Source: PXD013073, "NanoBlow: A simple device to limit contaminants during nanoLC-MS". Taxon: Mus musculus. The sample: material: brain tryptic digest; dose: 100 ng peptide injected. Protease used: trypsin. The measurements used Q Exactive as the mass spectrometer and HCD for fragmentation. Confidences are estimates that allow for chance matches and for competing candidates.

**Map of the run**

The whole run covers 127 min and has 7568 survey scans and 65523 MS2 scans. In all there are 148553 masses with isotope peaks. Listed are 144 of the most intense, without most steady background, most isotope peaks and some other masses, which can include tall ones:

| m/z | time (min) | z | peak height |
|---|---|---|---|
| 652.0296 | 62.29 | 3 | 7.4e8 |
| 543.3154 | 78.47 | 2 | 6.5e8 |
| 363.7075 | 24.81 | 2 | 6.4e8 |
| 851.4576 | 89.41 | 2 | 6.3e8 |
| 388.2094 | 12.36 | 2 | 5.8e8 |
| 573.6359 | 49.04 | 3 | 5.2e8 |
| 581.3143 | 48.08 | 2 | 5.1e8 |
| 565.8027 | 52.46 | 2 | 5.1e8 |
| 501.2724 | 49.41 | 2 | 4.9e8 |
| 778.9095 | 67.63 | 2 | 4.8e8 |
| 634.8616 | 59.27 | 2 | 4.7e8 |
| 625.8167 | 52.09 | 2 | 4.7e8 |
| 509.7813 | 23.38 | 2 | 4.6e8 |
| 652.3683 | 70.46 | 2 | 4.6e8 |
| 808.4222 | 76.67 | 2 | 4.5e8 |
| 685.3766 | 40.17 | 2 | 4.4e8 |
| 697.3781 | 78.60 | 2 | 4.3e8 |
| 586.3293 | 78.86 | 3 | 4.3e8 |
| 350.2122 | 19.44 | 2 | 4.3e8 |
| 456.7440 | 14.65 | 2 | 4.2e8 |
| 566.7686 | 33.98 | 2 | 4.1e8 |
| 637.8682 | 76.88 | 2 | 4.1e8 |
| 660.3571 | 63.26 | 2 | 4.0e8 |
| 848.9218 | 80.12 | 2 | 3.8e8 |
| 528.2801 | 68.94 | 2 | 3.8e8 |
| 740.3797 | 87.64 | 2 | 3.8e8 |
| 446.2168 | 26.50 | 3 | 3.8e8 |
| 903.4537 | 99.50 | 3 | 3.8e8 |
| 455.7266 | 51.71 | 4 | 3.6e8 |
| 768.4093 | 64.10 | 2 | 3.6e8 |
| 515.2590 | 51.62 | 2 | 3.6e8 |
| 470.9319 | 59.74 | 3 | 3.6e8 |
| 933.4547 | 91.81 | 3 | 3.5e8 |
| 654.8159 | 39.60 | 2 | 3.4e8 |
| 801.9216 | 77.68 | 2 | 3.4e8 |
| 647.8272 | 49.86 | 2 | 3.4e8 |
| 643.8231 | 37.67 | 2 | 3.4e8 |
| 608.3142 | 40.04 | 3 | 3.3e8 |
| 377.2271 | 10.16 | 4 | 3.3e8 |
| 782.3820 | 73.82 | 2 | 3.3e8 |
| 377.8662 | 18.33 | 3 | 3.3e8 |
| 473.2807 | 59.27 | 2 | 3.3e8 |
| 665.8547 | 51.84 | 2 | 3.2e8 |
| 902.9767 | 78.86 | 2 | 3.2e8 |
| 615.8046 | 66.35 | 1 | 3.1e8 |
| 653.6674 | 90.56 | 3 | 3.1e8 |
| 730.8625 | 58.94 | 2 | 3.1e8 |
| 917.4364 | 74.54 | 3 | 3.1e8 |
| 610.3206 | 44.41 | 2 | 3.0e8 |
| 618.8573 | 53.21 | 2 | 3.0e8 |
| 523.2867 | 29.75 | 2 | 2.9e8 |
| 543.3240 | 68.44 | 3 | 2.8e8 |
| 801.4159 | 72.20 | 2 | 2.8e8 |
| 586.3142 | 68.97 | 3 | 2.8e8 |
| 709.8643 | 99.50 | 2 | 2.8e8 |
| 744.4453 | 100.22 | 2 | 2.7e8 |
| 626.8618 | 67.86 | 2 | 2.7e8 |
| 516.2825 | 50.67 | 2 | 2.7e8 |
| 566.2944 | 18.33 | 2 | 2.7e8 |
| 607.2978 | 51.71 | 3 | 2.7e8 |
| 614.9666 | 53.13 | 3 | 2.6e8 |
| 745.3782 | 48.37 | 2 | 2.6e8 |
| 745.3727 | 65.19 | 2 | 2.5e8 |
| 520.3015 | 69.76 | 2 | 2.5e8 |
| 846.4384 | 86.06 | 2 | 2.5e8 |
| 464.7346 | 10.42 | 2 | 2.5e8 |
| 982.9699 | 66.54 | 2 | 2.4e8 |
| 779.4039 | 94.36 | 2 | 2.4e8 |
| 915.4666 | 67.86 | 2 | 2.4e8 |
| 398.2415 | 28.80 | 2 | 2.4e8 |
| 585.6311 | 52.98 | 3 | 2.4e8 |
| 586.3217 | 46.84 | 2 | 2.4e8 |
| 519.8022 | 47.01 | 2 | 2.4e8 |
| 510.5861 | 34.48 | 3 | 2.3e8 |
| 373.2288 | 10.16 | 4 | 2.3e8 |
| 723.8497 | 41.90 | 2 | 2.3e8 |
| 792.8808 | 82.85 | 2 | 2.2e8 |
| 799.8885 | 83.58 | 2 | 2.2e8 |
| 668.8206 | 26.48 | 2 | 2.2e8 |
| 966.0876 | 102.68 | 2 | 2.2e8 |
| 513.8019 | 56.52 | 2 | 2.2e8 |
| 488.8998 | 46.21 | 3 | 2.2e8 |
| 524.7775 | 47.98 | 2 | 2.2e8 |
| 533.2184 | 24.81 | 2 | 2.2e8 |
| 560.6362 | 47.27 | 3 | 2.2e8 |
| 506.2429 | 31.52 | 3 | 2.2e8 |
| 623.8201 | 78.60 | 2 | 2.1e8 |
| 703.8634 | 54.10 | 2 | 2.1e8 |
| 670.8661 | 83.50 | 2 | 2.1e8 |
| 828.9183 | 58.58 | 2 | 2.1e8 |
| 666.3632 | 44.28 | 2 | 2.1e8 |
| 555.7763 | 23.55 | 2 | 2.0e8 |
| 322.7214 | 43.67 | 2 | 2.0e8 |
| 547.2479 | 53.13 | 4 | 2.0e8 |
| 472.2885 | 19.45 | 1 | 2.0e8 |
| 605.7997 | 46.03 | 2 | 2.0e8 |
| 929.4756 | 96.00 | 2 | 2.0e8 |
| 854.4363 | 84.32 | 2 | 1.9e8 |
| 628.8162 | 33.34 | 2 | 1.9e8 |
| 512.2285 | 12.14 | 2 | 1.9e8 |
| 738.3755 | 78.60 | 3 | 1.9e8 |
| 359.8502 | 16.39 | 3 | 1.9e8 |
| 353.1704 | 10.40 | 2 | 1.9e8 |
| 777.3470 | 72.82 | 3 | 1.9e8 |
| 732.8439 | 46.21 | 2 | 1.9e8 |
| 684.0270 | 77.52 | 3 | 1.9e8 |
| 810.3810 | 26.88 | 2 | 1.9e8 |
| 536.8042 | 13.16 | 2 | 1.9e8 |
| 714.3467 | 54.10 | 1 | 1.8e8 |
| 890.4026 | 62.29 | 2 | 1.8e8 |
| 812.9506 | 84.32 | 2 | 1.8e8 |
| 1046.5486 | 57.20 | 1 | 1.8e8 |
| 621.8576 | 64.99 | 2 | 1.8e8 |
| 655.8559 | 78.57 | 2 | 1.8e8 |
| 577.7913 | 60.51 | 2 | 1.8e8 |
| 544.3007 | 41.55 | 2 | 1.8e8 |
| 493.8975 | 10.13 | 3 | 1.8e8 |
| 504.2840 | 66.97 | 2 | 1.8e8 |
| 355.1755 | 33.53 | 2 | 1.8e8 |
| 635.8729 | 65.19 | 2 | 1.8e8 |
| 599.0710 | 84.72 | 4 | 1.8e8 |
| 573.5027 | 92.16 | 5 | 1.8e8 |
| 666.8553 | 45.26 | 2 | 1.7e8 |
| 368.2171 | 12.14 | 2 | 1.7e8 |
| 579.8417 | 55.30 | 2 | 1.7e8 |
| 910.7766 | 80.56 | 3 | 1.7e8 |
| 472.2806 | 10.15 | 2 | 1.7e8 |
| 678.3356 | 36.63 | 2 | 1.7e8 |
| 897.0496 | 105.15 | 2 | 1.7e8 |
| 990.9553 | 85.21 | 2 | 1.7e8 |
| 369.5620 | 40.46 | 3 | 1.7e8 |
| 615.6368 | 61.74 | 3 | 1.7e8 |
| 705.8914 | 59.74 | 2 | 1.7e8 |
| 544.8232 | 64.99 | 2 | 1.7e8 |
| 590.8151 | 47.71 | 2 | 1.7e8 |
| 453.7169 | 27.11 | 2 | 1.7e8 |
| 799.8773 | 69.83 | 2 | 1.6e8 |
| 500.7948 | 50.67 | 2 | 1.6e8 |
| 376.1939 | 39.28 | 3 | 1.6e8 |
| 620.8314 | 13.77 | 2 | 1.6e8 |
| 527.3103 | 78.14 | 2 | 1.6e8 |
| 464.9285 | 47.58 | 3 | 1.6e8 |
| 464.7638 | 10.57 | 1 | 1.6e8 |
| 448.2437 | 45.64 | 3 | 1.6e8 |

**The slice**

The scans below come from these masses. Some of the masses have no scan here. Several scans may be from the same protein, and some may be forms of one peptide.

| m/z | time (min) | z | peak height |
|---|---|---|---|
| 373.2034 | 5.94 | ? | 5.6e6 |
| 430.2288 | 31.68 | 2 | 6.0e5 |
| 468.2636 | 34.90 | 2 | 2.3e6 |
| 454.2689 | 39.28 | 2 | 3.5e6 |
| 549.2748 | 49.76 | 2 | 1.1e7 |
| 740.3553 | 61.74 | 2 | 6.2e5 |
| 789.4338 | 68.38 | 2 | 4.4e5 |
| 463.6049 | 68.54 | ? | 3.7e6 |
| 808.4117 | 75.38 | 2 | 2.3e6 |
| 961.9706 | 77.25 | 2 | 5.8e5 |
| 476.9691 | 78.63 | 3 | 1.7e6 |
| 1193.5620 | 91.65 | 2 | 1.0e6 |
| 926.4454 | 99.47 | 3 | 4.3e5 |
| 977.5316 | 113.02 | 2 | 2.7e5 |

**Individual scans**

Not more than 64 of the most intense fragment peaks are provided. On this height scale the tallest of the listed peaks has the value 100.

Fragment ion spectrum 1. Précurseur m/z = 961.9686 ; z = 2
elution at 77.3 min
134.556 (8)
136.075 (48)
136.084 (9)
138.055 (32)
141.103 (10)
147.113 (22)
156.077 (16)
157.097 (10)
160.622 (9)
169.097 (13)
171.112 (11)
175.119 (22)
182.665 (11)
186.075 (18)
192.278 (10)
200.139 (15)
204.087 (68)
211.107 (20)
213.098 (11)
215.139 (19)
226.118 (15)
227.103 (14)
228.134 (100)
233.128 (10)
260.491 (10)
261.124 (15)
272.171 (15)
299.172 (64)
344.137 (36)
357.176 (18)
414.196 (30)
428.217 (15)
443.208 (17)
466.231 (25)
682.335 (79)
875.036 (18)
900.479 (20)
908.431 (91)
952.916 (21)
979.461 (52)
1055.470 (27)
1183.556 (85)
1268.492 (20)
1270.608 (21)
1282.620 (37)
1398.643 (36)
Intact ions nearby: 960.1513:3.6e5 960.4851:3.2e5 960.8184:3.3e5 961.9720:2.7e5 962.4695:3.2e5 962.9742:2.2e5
Call: VQALNDVGFAPEPAAVMGH - 99%
Protein: Neuronal cell adhesion molecule (Nrcam, Q810U4)
Peak identities: 156.08 = y1 | 213.10 = y2 | 344.14 = y3 | 443.21 = y4 | 682.34 = y7 | 908.43 = y9 | 979.46 = y10 | 1183.56 = y12 | 1282.62 = y13 | 228.13 = b2 | 299.17 = b3 | 211.11 = b2-NH3 | 200.14 = a2 | 141.10 = internal AP-CO | 157.10 = internal VG | 169.10 = internal AP | 171.11 = internal AV | 227.10 = internal PE | 414.20 = internal ALND | 466.23 = internal PEPAA

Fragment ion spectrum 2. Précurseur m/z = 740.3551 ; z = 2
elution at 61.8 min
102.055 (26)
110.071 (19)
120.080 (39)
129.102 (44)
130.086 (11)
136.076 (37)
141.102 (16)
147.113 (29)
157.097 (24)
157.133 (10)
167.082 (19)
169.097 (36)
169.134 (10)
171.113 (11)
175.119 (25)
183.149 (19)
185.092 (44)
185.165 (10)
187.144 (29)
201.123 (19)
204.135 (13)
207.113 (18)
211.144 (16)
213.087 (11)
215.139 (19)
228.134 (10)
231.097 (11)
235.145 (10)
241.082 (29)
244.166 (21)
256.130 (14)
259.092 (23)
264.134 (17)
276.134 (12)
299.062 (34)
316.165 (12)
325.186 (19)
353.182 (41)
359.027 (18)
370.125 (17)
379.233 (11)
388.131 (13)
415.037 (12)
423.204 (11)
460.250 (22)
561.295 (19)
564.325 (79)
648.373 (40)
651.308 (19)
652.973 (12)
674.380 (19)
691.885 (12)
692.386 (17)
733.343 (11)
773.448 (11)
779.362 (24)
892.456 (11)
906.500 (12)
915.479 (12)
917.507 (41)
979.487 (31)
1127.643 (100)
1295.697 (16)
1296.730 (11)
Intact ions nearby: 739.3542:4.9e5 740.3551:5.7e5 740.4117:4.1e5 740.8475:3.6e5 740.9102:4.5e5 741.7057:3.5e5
Call: EEELSLQDITM[Oxidation]R - 99%
Protein: Actin-binding protein WASF1 (Wasf1, Q8R5H6)
Peak identities: 175.12 = y1 | 423.20 = y3 | 651.31 = y5 | 779.36 = y6 | 892.46 = y7 | 979.49 = y8 | 259.09 = b2 | 388.13 = b3 | 241.08 = b2-H2O | 370.13 = b3-H2O | 102.06 = a1 | 231.10 = a2

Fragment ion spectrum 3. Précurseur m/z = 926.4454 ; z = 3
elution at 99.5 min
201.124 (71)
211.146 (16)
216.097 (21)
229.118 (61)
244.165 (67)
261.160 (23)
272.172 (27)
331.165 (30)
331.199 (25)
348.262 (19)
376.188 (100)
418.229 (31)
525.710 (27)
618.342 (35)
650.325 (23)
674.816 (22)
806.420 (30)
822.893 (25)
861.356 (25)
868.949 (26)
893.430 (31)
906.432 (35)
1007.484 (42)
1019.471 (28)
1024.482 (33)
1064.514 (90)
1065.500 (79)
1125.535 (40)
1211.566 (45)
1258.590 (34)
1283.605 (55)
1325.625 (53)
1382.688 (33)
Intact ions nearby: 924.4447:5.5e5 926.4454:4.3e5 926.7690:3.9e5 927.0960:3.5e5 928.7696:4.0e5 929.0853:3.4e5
Call: DLFLQGAYDTISQNFGTC[Carbamidomethyl]QSLSSPK - 90%
Protein: Dipeptidyl peptidase 2 (Dpp7, Q9ET22)
Peak identities: 244.17 = y2 | 331.20 = y3 | 418.23 = y4 | 618.34 = y6 | 906.43 = y8 | 1007.48 = y9 | 1064.51 = y10 | 1211.57 = y11 | 1325.63 = y12 | 229.12 = b2 | 376.19 = b3 | 201.12 = a2 | 216.10 = internal SQ | 261.16 = internal LF

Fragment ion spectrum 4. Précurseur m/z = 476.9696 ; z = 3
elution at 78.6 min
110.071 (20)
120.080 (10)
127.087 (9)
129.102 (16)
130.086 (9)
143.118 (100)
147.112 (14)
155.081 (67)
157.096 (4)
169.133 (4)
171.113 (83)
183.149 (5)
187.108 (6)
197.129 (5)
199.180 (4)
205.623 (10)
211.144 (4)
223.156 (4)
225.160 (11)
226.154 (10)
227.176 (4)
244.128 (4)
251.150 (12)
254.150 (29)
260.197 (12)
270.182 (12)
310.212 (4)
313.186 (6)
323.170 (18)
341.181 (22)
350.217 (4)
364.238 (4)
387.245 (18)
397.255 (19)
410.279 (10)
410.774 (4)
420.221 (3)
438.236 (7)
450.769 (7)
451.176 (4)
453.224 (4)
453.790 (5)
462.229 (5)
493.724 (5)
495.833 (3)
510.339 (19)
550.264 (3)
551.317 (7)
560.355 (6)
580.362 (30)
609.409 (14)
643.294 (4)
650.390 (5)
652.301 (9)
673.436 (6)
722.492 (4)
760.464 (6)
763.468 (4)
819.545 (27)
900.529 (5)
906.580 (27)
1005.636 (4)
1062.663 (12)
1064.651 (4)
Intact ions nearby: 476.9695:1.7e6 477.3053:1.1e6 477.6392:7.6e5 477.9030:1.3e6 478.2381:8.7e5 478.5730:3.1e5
Call: GIVPGVSPLVLHIK - 99%
Protein: Inactive phospholipase C-like protein 1 (Plcl1, Q3USB7)
Peak identities: 147.11 = y1 | 260.20 = y2 | 397.26 = y3 | 510.34 = y4 | 609.41 = y5 | 722.49 = y6 | 819.55 = y7 | 410.28 = y7^2 | 906.58 = y8 | 453.79 = y8^2 | 1005.64 = y9 | 1062.66 = y10 | 580.36 = y11^2 | 387.25 = y11^3 | 171.11 = b2 | 270.18 = b3 | 129.10 = y1-H2O | 130.09 = y1-NH3 | 143.12 = a2 | 127.09 = internal PG-CO | 155.08 = internal PG | 157.10 = internal GV | 169.13 = internal VP-CO | 183.15 = internal PL-CO | 187.11 = internal VS | 197.13 = internal VP | 211.14 = internal PL | 223.16 = internal LH-CO | 244.13 = internal GVS | 251.15 = internal LH | 254.15 = internal VPG | 310.21 = internal IVP | 341.18 = internal PGVS | 350.22 = internal VLH | 438.24 = internal PGVSP | 551.32 = internal PGVSPL | 560.36 = internal PLVLH | 673.44 = internal PLVLHI | 110.07 = imm H

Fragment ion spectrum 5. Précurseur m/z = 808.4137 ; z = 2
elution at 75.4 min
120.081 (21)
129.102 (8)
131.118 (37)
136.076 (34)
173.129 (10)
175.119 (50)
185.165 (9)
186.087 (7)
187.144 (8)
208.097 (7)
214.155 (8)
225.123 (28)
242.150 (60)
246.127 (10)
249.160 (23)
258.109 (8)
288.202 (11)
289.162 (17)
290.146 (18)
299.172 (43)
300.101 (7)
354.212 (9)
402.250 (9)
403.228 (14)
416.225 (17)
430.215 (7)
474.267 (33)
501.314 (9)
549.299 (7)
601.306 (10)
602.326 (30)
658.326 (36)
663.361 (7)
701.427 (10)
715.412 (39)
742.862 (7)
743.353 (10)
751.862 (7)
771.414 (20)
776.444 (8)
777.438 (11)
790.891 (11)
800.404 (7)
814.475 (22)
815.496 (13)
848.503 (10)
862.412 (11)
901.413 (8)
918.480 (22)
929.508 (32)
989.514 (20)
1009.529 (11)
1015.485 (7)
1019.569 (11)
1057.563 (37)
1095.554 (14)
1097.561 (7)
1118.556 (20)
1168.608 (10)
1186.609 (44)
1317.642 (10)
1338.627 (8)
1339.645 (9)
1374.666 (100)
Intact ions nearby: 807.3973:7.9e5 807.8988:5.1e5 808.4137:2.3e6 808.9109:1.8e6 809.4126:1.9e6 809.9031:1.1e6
Call: LQGMEQDVLQAIDR - 99%
Protein: NCK-interacting protein with SH3 domain (Nckipsd, Q9ESJ4)
Peak identities: 175.12 = y1 | 290.15 = y2 | 403.23 = y3 | 474.27 = y4 | 602.33 = y5 | 715.41 = y6 | 814.48 = y7 | 929.51 = y8 | 1057.56 = y9 | 1186.61 = y10 | 1317.64 = y11 | 1374.67 = y12 | 751.86 = y13^2 | 242.15 = b2 | 299.17 = b3 | 430.22 = b4 | 901.41 = b8 | 1168.61 = y10-H2O | 742.86 = y13-H2O^2 | 743.35 = y13-NH3^2 | 225.12 = b2-NH3 | 214.16 = a2 | 186.09 = internal QG | 258.11 = internal EQ

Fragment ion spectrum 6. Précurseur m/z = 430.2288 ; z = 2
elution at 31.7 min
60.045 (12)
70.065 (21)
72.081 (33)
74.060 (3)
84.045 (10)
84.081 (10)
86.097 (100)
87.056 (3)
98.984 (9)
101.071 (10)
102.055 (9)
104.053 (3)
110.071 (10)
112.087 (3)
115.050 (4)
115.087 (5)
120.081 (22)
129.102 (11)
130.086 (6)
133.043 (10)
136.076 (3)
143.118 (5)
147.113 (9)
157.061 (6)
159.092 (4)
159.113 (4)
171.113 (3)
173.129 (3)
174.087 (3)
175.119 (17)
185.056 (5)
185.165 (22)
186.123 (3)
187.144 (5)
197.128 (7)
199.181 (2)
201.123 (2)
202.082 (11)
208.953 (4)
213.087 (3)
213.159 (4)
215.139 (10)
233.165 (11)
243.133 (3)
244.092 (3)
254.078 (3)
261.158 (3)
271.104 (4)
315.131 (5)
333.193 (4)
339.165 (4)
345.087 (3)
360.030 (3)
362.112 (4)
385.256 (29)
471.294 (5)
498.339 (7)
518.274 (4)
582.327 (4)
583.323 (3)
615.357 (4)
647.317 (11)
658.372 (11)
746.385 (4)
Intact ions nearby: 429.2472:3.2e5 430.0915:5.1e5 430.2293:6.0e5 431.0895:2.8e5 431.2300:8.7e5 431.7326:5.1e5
Call: SNC[Carbamidomethyl]LPLR - 95%
Protein: Plexin-A4 (Plxna4, Q80UG2) (or a close relative)
Peak identities: 175.12 = y1 | 385.26 = y3 | 498.34 = y4 | 658.37 = y5 | 202.08 = b2 | 362.11 = b3 | 185.06 = b2-NH3 | 345.09 = b3-NH3 | 60.05 = a1 | 174.09 = a2 | 70.07 = imm P | 86.10 = imm L/I | 87.06 = imm N | 112.09 = imm R-NH3 | 133.04 = imm C(cam)

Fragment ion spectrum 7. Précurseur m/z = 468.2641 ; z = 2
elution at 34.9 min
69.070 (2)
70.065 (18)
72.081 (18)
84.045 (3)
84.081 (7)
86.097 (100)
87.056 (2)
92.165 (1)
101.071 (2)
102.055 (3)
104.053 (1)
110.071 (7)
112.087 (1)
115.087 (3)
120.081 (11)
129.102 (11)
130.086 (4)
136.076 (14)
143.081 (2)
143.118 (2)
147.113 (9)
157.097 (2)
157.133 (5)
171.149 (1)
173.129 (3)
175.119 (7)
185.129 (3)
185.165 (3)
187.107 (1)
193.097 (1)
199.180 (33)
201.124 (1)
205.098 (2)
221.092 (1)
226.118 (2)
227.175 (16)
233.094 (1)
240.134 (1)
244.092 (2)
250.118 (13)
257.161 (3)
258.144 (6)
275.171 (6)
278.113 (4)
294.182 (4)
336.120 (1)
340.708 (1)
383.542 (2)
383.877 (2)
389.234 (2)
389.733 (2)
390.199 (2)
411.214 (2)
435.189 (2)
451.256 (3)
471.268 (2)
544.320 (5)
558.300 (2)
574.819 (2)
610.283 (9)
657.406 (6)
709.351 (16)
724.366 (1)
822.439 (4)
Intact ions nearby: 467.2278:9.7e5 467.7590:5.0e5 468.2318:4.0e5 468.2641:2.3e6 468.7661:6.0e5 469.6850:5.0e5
Call: ILVGYDQK - 99%
Protein: Carbonic anhydrase 4 (Ca4, Q64444)
Peak identities: 147.11 = y1 | 275.17 = y2 | 390.20 = y3 | 610.28 = y5 | 709.35 = y6 | 822.44 = y7 | 227.18 = b2 | 129.10 = y1-H2O | 130.09 = y1-NH3 | 257.16 = y2-H2O | 258.14 = y2-NH3 | 199.18 = a2 | 157.10 = internal VG | 193.10 = internal GY-CO | 221.09 = internal GY | 244.09 = internal DQ | 336.12 = internal GYD | 435.19 = internal VGYD | 72.08 = imm V | 84.05 = imm Q-NH3 | 84.08 = imm K-NH3 | 86.10 = imm L/I | 101.07 = imm Q | 136.08 = imm Y

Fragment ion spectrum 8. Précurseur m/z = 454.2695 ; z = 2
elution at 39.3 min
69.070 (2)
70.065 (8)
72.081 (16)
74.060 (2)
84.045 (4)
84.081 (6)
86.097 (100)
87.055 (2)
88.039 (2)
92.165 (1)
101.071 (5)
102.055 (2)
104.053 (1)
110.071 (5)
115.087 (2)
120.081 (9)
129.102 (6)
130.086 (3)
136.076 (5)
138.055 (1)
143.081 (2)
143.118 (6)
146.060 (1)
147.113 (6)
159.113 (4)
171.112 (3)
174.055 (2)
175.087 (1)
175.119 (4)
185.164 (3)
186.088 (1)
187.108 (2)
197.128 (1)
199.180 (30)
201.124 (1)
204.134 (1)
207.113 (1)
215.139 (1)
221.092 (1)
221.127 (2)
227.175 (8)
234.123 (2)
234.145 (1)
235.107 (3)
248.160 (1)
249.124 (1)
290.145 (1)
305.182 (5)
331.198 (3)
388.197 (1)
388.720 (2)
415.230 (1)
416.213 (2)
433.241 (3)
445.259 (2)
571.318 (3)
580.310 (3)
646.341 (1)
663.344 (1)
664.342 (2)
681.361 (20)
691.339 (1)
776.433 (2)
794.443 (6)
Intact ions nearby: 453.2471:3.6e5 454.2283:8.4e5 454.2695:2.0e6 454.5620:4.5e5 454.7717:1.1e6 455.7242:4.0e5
Call: ILTFQGTK - 99%
Protein: Neuronal cell adhesion molecule (Nrcam, Q810U4)
Peak identities: 147.11 = y1 | 248.16 = y2 | 305.18 = y3 | 433.24 = y4 | 580.31 = y5 | 681.36 = y6 | 794.44 = y7 | 227.18 = b2 | 129.10 = y1-H2O | 130.09 = y1-NH3 | 415.23 = y4-H2O | 416.21 = y4-NH3 | 663.34 = y6-H2O | 776.43 = y7-H2O | 388.72 = y7-H2O^2 | 199.18 = a2 | 445.26 = prec-H2O^2 | 186.09 = internal QG | 197.13 = internal LT-H2O | 215.14 = internal LT | 221.13 = internal TF-CO | 249.12 = internal TF | 74.06 = imm T | 84.05 = imm Q-NH3 | 84.08 = imm K-NH3 | 86.10 = imm L/I | 101.07 = imm Q | 120.08 = imm F

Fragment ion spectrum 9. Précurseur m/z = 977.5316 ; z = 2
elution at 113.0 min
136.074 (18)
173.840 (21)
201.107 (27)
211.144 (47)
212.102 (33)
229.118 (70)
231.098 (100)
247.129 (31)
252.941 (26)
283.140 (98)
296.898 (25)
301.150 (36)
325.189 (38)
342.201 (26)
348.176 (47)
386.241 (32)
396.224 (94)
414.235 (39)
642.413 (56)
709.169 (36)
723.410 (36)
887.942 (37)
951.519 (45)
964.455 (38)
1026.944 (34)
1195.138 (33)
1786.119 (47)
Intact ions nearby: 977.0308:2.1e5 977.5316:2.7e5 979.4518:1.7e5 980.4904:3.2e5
Call: AGATIPLVGQDIIDLQTEV picked at isotope +1 - 50%
Protein: Adhesion G protein-coupled receptor B1 (Adgrb1, Q3UHD1), if the peptide is right
Peak identities: 247.13 = y2 | 348.18 = y3 | 301.15 = b4 | 414.24 = b5 | 229.12 = y2-H2O | 283.14 = b4-H2O | 396.22 = b5-H2O | 386.24 = a5 | 342.20 = internal DII

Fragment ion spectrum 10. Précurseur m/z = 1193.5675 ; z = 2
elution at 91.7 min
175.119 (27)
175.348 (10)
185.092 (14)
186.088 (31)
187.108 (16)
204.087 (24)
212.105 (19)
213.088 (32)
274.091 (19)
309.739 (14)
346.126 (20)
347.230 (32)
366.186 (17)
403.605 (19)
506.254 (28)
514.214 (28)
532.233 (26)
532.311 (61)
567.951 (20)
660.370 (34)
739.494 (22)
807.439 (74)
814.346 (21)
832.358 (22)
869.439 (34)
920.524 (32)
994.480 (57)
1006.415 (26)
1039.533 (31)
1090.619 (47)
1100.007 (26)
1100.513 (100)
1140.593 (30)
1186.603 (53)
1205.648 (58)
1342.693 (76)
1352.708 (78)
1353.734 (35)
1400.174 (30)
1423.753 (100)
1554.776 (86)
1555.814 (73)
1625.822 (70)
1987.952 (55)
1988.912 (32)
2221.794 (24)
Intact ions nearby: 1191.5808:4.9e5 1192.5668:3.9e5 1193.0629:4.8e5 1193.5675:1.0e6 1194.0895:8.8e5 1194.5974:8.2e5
Call: SVDETTQAMAFDGIIFQGQSLK - 90%
Protein: Splicing factor U2AF 65 kDa subunit (U2af2, P26369)
Peak identities: 347.23 = y3 | 532.31 = y5 | 660.37 = y6 | 807.44 = y7 | 920.52 = y8 | 1090.62 = y10 | 1205.65 = y11 | 1352.71 = y12 | 1423.75 = y13 | 1554.78 = y14 | 1625.82 = y15 | 1100.51 = y20^2 | 187.11 = b2 | 532.23 = b5 | 832.36 = b8 | 514.21 = b5-H2O | 814.35 = b8-H2O | 186.09 = internal QG | 346.13 = internal DET

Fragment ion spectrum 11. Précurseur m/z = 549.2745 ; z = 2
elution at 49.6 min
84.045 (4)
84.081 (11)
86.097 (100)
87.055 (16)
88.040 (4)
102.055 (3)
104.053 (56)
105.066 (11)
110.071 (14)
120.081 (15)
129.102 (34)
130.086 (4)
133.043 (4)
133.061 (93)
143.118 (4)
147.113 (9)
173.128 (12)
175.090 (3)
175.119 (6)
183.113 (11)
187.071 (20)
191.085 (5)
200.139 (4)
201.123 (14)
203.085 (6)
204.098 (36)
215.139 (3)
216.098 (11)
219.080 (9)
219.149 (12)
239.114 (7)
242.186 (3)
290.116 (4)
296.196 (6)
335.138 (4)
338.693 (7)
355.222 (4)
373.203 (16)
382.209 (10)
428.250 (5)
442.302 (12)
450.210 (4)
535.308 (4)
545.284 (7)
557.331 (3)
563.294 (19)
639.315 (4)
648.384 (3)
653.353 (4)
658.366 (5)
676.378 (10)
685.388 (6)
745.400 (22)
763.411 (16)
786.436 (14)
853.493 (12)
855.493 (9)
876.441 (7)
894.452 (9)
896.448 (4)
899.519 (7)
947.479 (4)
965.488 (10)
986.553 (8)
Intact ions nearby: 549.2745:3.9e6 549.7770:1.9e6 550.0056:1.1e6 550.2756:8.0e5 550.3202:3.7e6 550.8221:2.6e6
Call: HTGPGILSMAN - 85% or HTGPGLLSMAN - 10%
Leucine and isoleucine cannot be told apart here.
Protein: Peptidyl-prolyl cis-trans isomerase A (Ppia, P17742) (or a close relative)
Peak identities, assuming the first: 133.06 = y1 | 204.10 = y2 | 335.14 = y3 | 239.11 = b2 | 450.21 = b5 | 563.29 = b6 | 676.38 = b7 | 338.69 = b7^2 | 763.41 = b8 | 382.21 = b8^2 | 894.45 = b9 | 965.49 = b10 | 187.07 = y2-NH3 | 545.28 = b6-H2O | 658.37 = b7-H2O | 745.40 = b8-H2O | 373.20 = b8-H2O^2 | 876.44 = b9-H2O | 947.48 = b10-H2O | 648.38 = a7 | 173.13 = internal LS-CO | 175.09 = internal MA-CO | 183.11 = internal LS-H2O | 191.09 = internal SM-CO | 201.12 = internal LS | 203.09 = internal MA | 219.08 = internal SM | 290.12 = internal SMA | 86.10 = imm L/I | 87.06 = imm N | 104.05 = imm M | 110.07 = imm H

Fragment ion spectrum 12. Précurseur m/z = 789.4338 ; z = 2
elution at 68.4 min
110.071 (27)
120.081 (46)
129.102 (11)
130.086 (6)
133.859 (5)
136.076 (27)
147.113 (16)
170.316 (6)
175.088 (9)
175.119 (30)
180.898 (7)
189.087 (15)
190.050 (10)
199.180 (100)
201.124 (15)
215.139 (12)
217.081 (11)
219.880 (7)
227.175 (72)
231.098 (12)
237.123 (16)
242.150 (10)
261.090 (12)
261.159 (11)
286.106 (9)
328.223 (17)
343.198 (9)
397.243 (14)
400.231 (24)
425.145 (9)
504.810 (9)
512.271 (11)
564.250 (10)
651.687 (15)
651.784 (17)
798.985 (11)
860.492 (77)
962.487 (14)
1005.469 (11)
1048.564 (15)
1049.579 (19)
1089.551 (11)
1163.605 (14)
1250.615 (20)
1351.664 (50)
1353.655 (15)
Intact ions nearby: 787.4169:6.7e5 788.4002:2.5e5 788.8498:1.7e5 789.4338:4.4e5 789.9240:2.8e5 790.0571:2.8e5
Call: LITSDSTPSVSLVMK - 90%
Protein: Inactive phospholipase C-like protein 1 (Plcl1, Q3USB7)
Peak identities: 147.11 = y1 | 860.49 = y8 | 1048.56 = y10 | 1163.61 = y11 | 1250.62 = y12 | 1351.66 = y13 | 227.18 = b2 | 328.22 = b3 | 129.10 = y1-H2O | 130.09 = y1-NH3 | 397.24 = b4-H2O | 512.27 = b5-H2O | 199.18 = a2 | 189.09 = internal TS | 201.12 = internal SL | 215.14 = internal IT

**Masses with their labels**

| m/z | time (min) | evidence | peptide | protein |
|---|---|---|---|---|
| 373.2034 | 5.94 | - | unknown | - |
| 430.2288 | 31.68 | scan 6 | SNC[Carbamidomethyl]LPLR | Plxna4 (or a close relative) |
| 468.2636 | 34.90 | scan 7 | ILVGYDQK | Ca4 |
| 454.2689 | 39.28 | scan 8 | ILTFQGTK | Nrcam |
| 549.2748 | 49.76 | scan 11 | HTGPGILSMAN | Ppia (or a close relative) |
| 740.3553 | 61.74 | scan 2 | EEELSLQDITM[Oxidation]R | Wasf1 |
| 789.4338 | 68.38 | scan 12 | LITSDSTPSVSLVMK | Plcl1 |
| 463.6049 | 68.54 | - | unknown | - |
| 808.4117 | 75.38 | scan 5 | LQGMEQDVLQAIDR | Nckipsd |
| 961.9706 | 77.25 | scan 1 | VQALNDVGFAPEPAAVMGH | Nrcam |
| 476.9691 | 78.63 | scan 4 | GIVPGVSPLVLHIK | Plcl1 |
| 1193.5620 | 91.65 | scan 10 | SVDETTQAMAFDGIIFQGQSLK | U2af2 |
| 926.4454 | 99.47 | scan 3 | DLFLQGAYDTISQNFGTC[Carbamidomethyl]QSLSSPK | Dpp7 |
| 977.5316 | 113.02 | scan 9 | AGATIPLVGQDIIDLQTEV picked at isotope +1 (uncertain) | Adgrb1, if the peptide is right |

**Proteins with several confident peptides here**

- Scans 1 and 8: 2 peptides of Neuronal cell adhesion molecule (Nrcam, Q810U4). These scans cover residues 815-833 and 897-904 of its 1256 residues.
- Scans 4 and 12: 2 peptides of Inactive phospholipase C-like protein 1 (Plcl1, Q3USB7). These scans cover residues 714-727 and 935-949 of its 1096 residues.